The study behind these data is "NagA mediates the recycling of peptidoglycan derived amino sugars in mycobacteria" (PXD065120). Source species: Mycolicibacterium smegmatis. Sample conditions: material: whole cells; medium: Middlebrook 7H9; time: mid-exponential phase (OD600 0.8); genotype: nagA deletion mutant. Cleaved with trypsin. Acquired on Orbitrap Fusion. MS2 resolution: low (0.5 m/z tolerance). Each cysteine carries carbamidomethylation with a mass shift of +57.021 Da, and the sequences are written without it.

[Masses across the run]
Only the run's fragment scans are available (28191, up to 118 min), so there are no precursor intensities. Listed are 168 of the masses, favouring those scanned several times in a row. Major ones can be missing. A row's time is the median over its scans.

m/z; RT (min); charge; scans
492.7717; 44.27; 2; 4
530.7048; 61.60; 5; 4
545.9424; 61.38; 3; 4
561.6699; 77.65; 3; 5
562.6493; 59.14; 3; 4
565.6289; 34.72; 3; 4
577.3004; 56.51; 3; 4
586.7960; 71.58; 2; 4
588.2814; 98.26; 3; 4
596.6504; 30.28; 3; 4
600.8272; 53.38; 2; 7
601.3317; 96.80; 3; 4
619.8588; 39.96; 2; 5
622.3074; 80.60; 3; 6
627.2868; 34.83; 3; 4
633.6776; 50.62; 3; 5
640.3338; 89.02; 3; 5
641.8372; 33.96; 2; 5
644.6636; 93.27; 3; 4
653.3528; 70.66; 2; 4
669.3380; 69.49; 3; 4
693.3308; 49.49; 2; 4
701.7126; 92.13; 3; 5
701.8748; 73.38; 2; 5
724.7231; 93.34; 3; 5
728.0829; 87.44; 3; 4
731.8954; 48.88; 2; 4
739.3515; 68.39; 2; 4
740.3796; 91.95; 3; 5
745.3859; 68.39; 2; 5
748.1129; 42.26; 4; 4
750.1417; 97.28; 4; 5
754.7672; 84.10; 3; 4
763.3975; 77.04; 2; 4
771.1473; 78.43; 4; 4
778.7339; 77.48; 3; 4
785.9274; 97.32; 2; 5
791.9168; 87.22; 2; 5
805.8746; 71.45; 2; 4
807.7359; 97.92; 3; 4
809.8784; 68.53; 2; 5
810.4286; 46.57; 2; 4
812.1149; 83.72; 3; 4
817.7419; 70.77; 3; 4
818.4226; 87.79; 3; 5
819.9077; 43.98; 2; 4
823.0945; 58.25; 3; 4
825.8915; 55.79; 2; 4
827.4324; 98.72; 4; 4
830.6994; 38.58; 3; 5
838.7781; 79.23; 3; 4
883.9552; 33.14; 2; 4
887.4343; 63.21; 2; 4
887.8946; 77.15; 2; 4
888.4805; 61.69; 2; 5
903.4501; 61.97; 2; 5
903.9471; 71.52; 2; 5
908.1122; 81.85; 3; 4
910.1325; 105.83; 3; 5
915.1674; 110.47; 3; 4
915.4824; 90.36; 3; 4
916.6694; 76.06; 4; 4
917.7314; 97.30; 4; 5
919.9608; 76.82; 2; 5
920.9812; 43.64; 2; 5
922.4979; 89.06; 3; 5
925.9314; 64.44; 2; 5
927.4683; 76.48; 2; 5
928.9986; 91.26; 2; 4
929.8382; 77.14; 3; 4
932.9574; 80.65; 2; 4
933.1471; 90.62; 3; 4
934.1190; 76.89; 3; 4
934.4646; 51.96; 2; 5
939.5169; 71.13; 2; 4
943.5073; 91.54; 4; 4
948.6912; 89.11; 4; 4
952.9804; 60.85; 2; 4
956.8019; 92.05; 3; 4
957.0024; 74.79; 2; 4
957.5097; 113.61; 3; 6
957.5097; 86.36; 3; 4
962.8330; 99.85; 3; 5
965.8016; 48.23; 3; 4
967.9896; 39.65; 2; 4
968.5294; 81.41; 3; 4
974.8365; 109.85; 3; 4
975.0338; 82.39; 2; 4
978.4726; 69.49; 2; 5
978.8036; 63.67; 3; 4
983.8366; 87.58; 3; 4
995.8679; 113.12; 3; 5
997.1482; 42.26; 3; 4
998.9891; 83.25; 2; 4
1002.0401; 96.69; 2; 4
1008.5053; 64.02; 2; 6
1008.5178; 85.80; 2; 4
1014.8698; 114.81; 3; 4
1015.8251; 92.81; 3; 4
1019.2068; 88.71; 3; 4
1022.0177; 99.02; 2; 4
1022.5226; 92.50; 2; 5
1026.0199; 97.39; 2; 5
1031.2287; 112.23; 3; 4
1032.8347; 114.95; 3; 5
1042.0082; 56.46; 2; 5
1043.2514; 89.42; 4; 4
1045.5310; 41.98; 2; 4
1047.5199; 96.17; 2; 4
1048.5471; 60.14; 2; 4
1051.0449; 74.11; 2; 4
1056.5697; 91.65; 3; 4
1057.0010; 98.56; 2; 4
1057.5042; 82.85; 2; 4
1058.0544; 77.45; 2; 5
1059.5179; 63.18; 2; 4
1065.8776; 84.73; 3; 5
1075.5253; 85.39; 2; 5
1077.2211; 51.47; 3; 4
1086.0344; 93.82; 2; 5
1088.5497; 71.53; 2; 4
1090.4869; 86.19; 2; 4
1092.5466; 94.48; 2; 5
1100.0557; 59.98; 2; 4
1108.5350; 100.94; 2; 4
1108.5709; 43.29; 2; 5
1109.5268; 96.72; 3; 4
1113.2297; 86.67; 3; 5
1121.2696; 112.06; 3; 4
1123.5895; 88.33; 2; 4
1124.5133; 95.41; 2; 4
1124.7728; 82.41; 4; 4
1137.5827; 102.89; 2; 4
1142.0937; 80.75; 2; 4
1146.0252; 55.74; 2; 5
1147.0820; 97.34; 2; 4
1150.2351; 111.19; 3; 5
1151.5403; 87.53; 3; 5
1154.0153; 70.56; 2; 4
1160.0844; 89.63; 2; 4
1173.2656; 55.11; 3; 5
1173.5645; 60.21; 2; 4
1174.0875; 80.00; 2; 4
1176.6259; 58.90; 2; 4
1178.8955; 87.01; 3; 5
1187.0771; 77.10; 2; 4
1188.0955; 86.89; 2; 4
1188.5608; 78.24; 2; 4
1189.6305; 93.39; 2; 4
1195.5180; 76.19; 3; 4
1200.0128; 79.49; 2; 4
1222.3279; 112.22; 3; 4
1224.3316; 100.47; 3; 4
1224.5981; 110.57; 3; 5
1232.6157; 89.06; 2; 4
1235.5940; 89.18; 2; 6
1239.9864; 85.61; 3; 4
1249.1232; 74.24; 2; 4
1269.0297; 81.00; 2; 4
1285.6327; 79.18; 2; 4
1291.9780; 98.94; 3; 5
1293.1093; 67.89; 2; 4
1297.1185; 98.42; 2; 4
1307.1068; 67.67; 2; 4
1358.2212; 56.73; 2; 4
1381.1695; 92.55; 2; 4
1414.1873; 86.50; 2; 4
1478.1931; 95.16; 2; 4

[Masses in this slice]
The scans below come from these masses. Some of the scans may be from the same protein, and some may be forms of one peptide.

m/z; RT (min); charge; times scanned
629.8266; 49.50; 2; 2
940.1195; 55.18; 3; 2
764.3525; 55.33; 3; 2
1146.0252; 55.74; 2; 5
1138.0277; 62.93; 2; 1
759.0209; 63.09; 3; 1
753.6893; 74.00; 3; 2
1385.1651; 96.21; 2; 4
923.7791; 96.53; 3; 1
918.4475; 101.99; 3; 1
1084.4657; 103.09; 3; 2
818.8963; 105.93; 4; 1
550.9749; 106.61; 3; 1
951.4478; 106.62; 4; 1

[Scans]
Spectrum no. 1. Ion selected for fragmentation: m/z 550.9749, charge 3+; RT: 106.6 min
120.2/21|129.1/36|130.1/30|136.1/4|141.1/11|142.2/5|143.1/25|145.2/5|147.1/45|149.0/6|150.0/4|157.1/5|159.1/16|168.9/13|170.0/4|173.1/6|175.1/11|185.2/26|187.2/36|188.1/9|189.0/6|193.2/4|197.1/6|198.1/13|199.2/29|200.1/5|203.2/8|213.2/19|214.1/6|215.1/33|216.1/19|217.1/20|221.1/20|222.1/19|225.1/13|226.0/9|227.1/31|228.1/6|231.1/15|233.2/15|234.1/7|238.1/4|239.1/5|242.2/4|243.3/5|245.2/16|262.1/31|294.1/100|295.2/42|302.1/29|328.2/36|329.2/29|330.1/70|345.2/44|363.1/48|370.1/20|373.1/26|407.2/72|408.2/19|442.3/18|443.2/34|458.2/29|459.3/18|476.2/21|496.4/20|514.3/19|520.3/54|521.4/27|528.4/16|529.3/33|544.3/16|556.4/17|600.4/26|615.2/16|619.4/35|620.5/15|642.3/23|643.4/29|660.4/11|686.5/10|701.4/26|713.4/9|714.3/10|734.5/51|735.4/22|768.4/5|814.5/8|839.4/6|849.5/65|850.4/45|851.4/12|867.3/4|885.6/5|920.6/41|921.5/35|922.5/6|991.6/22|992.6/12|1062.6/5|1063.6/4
Fragment ions: y1-18 = 129.1, y1 = 147.1, b2 = 262.1, y2 = 294.1, b3 = 363.1, y3 = 407.2, y3 M+1 = 408.2, b4-18 = 458.2, b4 = 476.2, y9^2+ = 496.4, y4 = 520.3, y5 = 619.4, y5 M+1 = 620.5, b6 = 660.4, b7-18 = 713.4, y6 = 734.5, y6 M+1 = 735.4, y7 = 849.5, y7 M+1 = 850.4, y8 = 920.6, y9 = 991.6, y9 M+1 = 992.6, y10 = 1062.6, y10 M+1 = 1063.6
ID: FNTLLAAADDVLLFK
Confidence: confident
Protein: Glutamine synthetase (glnA, A0R079)

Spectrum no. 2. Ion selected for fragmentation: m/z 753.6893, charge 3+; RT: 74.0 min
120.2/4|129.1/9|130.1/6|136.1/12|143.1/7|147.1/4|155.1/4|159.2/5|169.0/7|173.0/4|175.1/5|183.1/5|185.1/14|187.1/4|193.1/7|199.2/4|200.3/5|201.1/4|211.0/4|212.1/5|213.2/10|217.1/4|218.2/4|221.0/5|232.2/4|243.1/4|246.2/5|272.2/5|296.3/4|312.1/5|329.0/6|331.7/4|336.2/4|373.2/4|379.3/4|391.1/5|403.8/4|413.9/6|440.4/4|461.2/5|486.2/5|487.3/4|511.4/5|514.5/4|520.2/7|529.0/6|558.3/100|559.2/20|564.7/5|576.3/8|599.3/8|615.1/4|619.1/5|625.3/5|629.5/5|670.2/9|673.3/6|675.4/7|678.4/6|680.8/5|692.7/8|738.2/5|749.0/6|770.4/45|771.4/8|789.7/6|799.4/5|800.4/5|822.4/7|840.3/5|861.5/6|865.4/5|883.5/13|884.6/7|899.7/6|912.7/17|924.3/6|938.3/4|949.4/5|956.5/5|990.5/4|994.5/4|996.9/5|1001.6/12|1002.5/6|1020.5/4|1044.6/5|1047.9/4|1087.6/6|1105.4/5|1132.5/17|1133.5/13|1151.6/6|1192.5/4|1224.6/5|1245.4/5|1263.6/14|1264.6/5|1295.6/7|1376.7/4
Fragment ions: y1 = 175.1, b2-18 = 187.1, y2 = 246.2, y4 = 461.2, y5 = 558.3, y5 M+1 = 559.2, y15^3+ = 576.3, y6 = 673.3, y7 = 770.4, y7 M+1 = 771.4, b7 = 799.4, y8 = 883.5, y8 M+1 = 884.6, b9 = 1001.6, b9 M+1 = 1002.5, b10 = 1132.5, b10 M+1 = 1133.5, b11 = 1263.6, b11 M+1 = 1264.6, b12 = 1376.7
ID: GFQSIHESDMMLLPDPNTAR
Confidence: confident
Protein: Glutamine synthetase (glnA, A0R079)

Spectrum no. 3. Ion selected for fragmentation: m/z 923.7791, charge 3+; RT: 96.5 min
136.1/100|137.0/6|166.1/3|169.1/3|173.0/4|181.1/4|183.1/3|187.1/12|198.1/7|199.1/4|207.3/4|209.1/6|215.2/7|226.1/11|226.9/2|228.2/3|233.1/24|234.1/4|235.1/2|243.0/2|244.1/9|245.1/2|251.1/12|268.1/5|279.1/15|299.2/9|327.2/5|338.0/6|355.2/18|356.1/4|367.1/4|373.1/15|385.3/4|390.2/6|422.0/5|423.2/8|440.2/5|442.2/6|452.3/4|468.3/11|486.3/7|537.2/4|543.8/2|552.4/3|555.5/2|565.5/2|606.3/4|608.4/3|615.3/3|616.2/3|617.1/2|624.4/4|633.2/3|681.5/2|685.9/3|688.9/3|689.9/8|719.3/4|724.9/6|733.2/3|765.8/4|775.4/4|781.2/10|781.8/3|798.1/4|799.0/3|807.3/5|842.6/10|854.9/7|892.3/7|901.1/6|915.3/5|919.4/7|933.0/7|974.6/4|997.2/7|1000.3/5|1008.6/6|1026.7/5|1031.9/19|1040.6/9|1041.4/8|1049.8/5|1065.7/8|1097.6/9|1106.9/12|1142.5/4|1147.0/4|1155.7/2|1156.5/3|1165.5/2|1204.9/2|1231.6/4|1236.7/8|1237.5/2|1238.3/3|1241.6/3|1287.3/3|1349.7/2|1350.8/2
Fragment ions: imm. Y = 136.1, b3^2+ = 187.1, b2-18 = 226.1, y2 = 233.1, b2 = 244.1, b3-18 = 355.2, b3 = 373.1, b4-18 = 468.3, b5 = 633.2, b17-18^2+ = 1040.6, y18^2+ = 1142.5
ID: ENEIM(ox)PIQIRPHPYEFSLYYDV
Confidence: probable
Protein: Glutamine synthetase (glnA, A0R079)

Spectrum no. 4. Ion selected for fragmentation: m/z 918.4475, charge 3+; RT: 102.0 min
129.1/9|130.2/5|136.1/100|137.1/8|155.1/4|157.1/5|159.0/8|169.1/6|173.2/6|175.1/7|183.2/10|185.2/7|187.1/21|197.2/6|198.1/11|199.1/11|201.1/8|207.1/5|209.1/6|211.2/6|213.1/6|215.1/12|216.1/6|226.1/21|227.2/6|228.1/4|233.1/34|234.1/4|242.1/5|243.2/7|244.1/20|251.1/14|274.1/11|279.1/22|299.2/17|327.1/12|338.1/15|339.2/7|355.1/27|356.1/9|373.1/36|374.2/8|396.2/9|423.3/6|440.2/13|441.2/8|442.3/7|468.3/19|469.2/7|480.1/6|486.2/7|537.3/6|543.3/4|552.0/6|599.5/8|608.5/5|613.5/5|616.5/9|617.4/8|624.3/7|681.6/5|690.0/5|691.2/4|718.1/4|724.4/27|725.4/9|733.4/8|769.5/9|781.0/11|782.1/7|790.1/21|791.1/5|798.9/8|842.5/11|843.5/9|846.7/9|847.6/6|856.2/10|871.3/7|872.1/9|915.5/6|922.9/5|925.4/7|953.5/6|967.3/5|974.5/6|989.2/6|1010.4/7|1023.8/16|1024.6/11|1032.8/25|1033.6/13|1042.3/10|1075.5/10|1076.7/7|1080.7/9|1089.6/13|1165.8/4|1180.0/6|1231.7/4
Compared with scan 3, the neutral mass is about 15.99 Da lighter. Shared peaks include that scan's b2, b3 and y2.
Fragment ions: imm. Y = 136.1, y2-18 = 215.1, b2-18 = 226.1, y2 = 233.1, b2 = 244.1, b3-18 = 355.1, b3-18 M+1 = 356.1, b3 = 373.1, b3 M+1 = 374.2, y3 = 396.2, b4-18 = 468.3, b4 = 486.2, b13-18^2+ = 769.5
ID: ENEIMPIQIRPHPYEFSLYYDV
Confidence: probable
Protein: Glutamine synthetase (glnA, A0R079)

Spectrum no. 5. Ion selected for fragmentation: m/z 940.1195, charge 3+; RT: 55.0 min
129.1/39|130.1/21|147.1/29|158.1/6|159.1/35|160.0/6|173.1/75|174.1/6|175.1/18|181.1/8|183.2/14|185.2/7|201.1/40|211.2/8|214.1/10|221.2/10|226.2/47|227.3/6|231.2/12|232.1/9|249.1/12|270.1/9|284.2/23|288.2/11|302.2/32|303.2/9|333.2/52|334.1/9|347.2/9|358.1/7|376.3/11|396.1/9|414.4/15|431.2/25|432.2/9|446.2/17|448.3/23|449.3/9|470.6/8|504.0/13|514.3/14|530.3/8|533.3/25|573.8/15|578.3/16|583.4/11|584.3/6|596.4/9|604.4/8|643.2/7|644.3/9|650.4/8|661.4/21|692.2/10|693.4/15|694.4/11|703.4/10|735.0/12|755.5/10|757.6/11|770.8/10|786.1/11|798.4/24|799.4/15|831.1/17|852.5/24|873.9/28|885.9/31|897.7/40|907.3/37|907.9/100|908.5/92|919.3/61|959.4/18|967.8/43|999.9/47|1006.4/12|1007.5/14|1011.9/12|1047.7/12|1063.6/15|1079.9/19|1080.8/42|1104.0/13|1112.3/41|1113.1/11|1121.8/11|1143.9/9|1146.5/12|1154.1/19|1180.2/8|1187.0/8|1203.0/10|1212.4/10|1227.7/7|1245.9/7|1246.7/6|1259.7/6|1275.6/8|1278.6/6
Fragment ions: y1-18 = 129.1, y1 = 147.1, imm. W = 159.1, a2 = 173.1, b2-18 = 183.2, b2 = 201.1, b3-18 = 284.2, b3 = 302.2, y2 = 333.2, b4-18 = 431.2, b4-18 M+1 = 432.2, y3 = 446.2, y4 = 533.3, b5-18 = 578.3, y5 = 661.4, b6 = 693.4, y13^2+ = 735.0, y6 = 798.4, y6 M+1 = 799.4, y7-17 = 852.5, b17^2+ = 907.3, y18^2+ = 999.9, y8 = 1006.4, y19^2+ = 1063.6, y20^2+ = 1112.3
ID: TVTFM(ox)PKPLFGDNGSGM(ox)HAHQSLWK
Confidence: confident
Protein: Glutamine synthetase (glnA, A0R079)

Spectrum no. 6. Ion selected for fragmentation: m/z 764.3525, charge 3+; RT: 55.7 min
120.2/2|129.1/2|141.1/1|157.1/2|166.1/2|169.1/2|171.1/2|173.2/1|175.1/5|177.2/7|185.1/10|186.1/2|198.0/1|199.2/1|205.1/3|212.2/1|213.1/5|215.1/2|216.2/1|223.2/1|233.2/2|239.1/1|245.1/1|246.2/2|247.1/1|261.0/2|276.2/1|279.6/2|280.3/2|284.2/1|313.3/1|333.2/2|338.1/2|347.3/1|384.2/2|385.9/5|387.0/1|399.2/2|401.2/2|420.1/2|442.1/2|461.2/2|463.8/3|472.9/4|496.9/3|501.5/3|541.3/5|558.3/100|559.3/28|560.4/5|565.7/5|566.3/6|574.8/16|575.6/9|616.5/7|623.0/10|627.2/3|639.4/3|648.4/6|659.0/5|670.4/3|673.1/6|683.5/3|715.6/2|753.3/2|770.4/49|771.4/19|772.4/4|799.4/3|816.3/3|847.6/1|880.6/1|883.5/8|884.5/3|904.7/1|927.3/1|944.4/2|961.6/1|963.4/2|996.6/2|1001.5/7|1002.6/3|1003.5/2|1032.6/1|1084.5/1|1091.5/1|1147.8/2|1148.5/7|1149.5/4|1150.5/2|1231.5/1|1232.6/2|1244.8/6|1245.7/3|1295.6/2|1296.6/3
Relative to scan 2, the neutral mass is about 31.99 Da heavier. Shared peaks include scan 2's b7, b9, y1, y2, y4, y5, y7 and y8. Shifted by that mass: that scan's b11 to 1295.6.
Fragment ions: y1-18 = 157.1, y1 = 175.1, a2 = 177.2, b2 = 205.1, y2 = 246.2, y4 = 461.2, y5-17 = 541.3, y5 = 558.3, y5 M+1 = 559.3, b10^2+ = 574.8, b11-18^2+ = 639.4, b11^2+ = 648.4, b6 = 670.4, y7 = 770.4, y7 M+1 = 771.4, b7 = 799.4, y8 = 883.5, y8 M+1 = 884.5, y9 = 996.6, b9 = 1001.5, b9 M+1 = 1002.6, b10 = 1148.5, b10 M+1 = 1149.5, b11 = 1295.6
ID: GFQSIHESDM(ox)M(ox)LLPDPNTAR
Confidence: confident
Protein: Glutamine synthetase (glnA, A0R079)

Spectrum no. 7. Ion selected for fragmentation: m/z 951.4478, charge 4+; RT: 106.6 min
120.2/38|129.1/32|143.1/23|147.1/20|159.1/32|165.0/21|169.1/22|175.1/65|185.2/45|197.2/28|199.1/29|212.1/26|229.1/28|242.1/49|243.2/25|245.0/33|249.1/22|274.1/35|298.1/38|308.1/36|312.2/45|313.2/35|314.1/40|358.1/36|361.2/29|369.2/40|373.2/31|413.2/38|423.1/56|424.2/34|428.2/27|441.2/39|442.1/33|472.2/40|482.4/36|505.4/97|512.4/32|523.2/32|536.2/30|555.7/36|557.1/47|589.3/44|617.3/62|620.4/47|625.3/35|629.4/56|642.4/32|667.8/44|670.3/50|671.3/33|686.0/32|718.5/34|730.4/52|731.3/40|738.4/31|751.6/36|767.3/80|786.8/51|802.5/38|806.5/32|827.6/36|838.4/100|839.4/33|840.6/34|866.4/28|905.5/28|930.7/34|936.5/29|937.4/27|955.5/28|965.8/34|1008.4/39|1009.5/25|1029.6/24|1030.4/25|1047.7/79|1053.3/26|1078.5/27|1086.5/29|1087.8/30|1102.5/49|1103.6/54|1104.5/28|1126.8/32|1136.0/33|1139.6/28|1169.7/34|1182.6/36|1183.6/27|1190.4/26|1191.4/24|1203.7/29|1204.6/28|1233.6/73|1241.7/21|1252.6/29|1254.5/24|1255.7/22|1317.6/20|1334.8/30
Fragment ions: imm. F = 120.2, y1 = 175.1, b3^2+ = 212.1, y2 = 274.1, b2 = 308.1, y3 = 361.2, b3 = 423.1, y5 = 505.4, b4 = 536.2, y6 = 620.4, y7 = 767.3, y8 = 838.4, y8 M+1 = 839.4, y10 = 1008.4, y10 M+1 = 1009.5, y21^2+ = 1103.6, y12 = 1252.6
ID: FCDLPGVVQHFSIPASAFDESVFEDGLAFDGSSVR
Confidence: probable
Protein: Glutamine synthetase (glnA, A0R079)

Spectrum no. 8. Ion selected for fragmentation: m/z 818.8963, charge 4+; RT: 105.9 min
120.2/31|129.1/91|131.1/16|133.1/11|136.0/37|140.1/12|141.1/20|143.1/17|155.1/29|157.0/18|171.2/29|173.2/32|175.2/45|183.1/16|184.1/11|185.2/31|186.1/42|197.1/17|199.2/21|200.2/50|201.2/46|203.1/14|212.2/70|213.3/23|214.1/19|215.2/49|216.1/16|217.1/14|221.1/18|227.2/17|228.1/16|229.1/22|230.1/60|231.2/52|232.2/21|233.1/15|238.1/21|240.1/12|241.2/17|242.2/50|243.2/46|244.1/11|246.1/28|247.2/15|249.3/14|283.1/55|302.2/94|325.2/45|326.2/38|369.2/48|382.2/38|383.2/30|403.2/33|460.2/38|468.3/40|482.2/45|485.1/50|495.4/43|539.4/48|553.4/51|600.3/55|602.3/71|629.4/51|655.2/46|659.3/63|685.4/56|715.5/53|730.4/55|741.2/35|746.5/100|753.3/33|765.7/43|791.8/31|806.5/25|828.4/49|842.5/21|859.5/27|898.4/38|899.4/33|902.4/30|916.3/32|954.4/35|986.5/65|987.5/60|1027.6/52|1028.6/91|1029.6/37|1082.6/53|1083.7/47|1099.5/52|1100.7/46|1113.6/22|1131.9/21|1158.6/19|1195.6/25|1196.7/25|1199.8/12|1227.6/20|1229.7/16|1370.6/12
Fragment ions: imm. F = 120.2, imm. Y = 136.0, y1-18 = 157.0, y1 = 175.2, a2 = 215.2, y4 = 553.4, b6 = 753.3, b7 = 916.3, y8 = 1082.6, y19-18^2+ or b9-17 = 1113.6, y9 = 1195.6
ID: LEEDHEYLTEGGVFTEDLIETWISYKR
Confidence: probable
Protein: Glutamine synthetase (glnA, A0R079)

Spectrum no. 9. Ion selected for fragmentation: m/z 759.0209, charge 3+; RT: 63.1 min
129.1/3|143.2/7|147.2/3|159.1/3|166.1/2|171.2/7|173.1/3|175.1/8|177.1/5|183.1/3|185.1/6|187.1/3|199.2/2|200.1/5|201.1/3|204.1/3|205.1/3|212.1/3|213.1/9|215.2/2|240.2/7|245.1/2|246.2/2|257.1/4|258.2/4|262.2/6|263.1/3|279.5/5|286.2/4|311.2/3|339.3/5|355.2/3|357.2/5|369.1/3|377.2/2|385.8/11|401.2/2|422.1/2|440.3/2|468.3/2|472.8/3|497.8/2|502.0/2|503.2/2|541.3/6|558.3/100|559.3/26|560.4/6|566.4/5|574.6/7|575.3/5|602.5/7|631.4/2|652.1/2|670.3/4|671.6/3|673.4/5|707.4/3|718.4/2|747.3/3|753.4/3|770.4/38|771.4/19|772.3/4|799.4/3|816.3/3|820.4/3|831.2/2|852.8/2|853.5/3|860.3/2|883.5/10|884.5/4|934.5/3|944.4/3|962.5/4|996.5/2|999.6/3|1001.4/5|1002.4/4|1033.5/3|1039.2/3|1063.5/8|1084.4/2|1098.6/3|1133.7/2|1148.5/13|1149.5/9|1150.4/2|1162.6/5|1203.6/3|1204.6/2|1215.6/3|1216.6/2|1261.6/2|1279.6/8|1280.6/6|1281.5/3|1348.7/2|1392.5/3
Against scan 6, this peptide measures about 15.99 Da lighter. The peaks in common include that scan's b9, b10, y1, y2, y5, y7, y8 and y9. Shifted by that mass: scan 6's b11 to 1279.6.
Fragment ions: y1 = 175.1, a2 = 177.1, b2-18 = 187.1, b2 = 205.1, y2 = 246.2, y7^2+ = 385.8, y5-17 = 541.3, y5 = 558.3, y5 M+1 = 559.3, b6 = 670.3, y6 = 673.4, y7 = 770.4, y7 M+1 = 771.4, b7 = 799.4, y8 = 883.5, y8 M+1 = 884.5, y9 = 996.5, b9 = 1001.4, b9 M+1 = 1002.4, b10 = 1148.5, b10 M+1 = 1149.5, b11 = 1279.6, b11 M+1 = 1280.6
ID: GFQSIHESDM(ox)MLLPDPNTAR
Confidence: probable
Protein: Glutamine synthetase (glnA, A0R079)

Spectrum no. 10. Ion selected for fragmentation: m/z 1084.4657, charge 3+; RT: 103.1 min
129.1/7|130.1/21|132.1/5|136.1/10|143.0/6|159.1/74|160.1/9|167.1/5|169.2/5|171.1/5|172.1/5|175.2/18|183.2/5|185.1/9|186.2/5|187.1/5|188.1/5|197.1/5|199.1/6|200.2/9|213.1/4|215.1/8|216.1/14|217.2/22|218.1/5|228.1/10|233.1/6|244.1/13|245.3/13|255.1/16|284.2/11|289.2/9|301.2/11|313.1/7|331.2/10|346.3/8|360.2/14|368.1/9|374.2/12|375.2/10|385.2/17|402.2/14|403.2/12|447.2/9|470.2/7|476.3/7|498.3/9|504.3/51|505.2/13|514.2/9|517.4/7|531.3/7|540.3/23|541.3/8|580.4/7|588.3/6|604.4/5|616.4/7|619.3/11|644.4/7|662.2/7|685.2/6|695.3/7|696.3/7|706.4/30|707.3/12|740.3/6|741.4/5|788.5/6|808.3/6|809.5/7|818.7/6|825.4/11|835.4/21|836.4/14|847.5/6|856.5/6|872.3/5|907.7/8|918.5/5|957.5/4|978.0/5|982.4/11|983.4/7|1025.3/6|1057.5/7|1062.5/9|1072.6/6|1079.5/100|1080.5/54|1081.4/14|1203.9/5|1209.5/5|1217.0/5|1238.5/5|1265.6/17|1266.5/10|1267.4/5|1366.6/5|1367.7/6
Fragment ions: imm. Y = 136.1, imm. W = 159.1, y1 = 175.2, a2 = 200.2, b2 = 228.1, y2 = 289.2, y3 = 360.2, b4-18 = 368.1, y4 = 447.2, y5 = 504.3, y5 M+1 = 505.2, y10^2+ = 540.3, y6 = 619.3, b6 = 696.3, y7 = 706.4, y7 M+1 = 707.3, b7 = 825.4, y8 = 835.4, y8 M+1 = 836.4, y9 = 982.4, y9 M+1 = 983.4, y10-17 = 1062.5, y10 = 1079.5, y10 M+1 = 1080.5, b11-17 = 1238.5, y12 = 1265.6, y12 M+1 = 1266.5, y13 = 1366.6
ID: INGTFYEVDSESGWWNTGEPFESDGSANR
Confidence: confident
Protein: Glutamine synthetase (glnA, A0R079)

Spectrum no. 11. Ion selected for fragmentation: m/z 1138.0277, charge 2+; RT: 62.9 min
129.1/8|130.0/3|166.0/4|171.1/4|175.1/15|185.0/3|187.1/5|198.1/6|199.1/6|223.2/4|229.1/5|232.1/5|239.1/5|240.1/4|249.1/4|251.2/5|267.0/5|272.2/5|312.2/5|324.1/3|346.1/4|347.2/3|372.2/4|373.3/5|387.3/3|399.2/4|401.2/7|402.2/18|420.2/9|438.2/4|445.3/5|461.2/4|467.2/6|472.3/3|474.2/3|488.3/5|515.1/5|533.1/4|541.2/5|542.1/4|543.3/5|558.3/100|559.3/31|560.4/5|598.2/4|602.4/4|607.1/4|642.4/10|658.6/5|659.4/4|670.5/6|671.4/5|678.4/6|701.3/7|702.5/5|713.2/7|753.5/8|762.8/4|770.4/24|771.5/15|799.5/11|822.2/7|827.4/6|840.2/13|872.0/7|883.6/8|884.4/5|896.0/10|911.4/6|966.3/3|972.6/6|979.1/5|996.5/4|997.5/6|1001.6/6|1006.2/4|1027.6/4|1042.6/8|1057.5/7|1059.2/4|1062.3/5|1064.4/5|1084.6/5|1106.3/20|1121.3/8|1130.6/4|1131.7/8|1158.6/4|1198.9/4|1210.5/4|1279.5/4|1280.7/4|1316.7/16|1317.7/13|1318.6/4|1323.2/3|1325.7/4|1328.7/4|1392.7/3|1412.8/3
The same neutral mass as scan 9, in a different charge state and at about the same time. The peaks in common include scan 9's b6, b7, b11, y1, y5, y7 and y8.
Fragment ions: y1 = 175.1, b2-18 = 187.1, b4-18 = 402.2, b4 = 420.2, y5 = 558.3, y5 M+1 = 559.3, a6 = 642.4, b6 = 670.5, y7 = 770.4, b7 = 799.5, y8 = 883.6, y8 M+1 = 884.4, b11 = 1279.5, b12 = 1392.7
ID: GFQSIHESDM(ox)MLLPDPNTAR
Confidence: likely
Runners-up: GFQSIHESDMM(ox)LLPDPNTAR [unlikely]
Protein: Glutamine synthetase (glnA, A0R079)

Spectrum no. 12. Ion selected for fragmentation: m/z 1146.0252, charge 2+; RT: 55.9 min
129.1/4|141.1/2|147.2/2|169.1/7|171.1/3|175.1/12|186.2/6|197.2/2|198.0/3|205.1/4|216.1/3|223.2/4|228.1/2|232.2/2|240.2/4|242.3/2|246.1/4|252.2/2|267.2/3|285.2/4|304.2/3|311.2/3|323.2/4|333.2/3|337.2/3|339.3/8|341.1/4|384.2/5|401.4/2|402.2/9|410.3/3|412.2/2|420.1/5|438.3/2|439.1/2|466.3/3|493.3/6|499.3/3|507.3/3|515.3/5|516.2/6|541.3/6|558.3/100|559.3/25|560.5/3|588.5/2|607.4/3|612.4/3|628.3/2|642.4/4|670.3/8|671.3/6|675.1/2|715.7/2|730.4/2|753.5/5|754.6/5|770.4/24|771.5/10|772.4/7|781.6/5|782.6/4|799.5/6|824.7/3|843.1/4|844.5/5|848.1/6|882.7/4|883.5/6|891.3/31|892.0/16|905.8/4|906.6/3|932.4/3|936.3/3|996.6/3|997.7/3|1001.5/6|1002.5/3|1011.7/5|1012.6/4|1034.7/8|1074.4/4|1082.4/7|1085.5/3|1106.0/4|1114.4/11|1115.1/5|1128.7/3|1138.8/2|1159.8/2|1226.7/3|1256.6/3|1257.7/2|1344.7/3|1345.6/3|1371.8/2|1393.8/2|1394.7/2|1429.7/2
The same neutral mass as scan 6, in a different charge state and at about the same time. Recurring here: that scan's b7, b9, y1, y2, y5, y7, y8 and y9.
Fragment ions: y1 = 175.1, b2 = 205.1, y2-18 = 228.1, y2 = 246.1, b3 = 333.2, b4-18 = 402.2, b4 = 420.1, b5-18 = 515.3, b5-17 = 516.2, y5-17 = 541.3, y5 = 558.3, y5 M+1 = 559.3, a6 = 642.4, b6 = 670.3, y7-17 = 753.5, y7 = 770.4, y7 M+1 = 771.5, b7 = 799.5, y8 = 883.5, y9 = 996.6, b9 = 1001.5, b9 M+1 = 1002.5
ID: GFQSIHESDM(ox)M(ox)LLPDPNTAR
Confidence: confident
Protein: Glutamine synthetase (glnA, A0R079)

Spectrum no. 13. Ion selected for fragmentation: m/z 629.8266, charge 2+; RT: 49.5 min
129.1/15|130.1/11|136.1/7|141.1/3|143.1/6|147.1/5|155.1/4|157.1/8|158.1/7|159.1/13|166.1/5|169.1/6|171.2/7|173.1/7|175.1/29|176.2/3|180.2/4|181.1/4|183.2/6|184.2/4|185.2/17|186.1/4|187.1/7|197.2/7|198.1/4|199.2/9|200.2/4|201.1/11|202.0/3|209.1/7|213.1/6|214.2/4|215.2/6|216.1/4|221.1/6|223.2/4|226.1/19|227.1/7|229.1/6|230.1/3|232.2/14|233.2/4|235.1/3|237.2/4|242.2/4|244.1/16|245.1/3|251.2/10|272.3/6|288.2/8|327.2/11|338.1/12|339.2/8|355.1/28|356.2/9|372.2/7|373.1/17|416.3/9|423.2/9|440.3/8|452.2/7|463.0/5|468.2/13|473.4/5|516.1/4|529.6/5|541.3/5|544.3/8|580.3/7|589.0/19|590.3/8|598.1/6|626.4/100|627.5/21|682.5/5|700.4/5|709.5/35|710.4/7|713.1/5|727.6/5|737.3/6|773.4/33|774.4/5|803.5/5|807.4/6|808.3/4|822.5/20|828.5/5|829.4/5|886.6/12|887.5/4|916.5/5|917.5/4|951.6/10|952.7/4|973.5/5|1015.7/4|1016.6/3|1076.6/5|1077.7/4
Fragment ions: y1-18 = 157.1, y1 = 175.1, b2-18 = 226.1, b2 = 244.1, y2 = 288.2, b3-18 = 355.1, b3 = 373.1, y3 = 416.3, b4-18 = 468.2, y5 = 626.4, y5 M+1 = 627.5, y6 = 773.4, y6 M+1 = 774.4, y7 = 886.6, y7 M+1 = 887.5, y8 = 1015.7, y8 M+1 = 1016.6
ID: ENEIM(ox)PIQIR
Confidence: confident
Protein: Glutamine synthetase (glnA, A0R079)

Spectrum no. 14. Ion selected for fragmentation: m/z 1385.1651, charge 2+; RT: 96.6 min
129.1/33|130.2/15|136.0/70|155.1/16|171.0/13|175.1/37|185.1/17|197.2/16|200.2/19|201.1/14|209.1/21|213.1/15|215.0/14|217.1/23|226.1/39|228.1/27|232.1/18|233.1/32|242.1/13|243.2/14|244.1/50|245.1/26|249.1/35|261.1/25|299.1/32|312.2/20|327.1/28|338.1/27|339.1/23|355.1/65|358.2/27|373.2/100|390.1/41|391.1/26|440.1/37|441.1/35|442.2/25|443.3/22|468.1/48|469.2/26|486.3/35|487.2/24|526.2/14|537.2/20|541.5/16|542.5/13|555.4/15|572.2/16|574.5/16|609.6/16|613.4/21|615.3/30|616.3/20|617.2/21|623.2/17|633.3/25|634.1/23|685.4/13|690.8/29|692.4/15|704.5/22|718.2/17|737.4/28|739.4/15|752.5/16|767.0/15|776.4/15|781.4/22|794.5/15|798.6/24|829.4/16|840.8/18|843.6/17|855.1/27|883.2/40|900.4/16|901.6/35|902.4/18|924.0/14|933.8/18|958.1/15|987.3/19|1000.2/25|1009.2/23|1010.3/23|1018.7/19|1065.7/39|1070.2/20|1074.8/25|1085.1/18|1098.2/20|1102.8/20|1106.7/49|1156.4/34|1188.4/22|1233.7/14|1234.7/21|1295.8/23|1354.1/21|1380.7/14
The same neutral mass as scan 3, at another charge and at about the same time. Shared peaks include scan 3's b2, b3, b5 and y2.
Fragment ions: imm. Y = 136.0, b2-18 = 226.1, y2 = 233.1, b2 = 244.1, b3-18 = 355.1, b3 = 373.2, b4-18 = 468.1, b4 = 486.3, b5-18 = 615.3, b5 = 633.3, b7 or y13^2+ = 843.6, y10 = 1295.8
ID: ENEIM(ox)PIQIRPHPYEFSLYYDV
Confidence: probable
Protein: Glutamine synthetase (glnA, A0R079)

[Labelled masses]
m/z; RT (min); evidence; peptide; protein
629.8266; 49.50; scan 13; ENEIM(ox)PIQIR; glnA
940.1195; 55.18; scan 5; TVTFM(ox)PKPLFGDNGSGM(ox)HAHQSLWK; glnA
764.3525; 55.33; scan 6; GFQSIHESDM(ox)M(ox)LLPDPNTAR; glnA
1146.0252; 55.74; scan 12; GFQSIHESDM(ox)M(ox)LLPDPNTAR; glnA
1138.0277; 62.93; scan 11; GFQSIHESDM(ox)MLLPDPNTAR (site uncertain); glnA
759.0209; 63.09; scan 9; GFQSIHESDM(ox)MLLPDPNTAR; glnA
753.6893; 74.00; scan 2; GFQSIHESDMMLLPDPNTAR; glnA
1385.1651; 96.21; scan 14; ENEIM(ox)PIQIRPHPYEFSLYYDV; glnA
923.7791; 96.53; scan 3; ENEIM(ox)PIQIRPHPYEFSLYYDV; glnA
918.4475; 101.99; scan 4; ENEIMPIQIRPHPYEFSLYYDV; glnA
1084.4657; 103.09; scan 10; INGTFYEVDSESGWWNTGEPFESDGSANR; glnA
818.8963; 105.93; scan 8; LEEDHEYLTEGGVFTEDLIETWISYKR; glnA
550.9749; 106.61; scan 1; FNTLLAAADDVLLFK; glnA
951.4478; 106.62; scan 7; FCDLPGVVQHFSIPASAFDESVFEDGLAFDGSSVR; glnA

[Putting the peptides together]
- Scans 1, 2, 3, 4, 5, 6, 7, 8, 9, 10, 11, 12, 13 and 14: 8 peptides of Glutamine synthetase (glnA, A0R079). These scans cover residues 25-79, 148-176, 232-246, 259-283 and 430-478 of its 478 residues.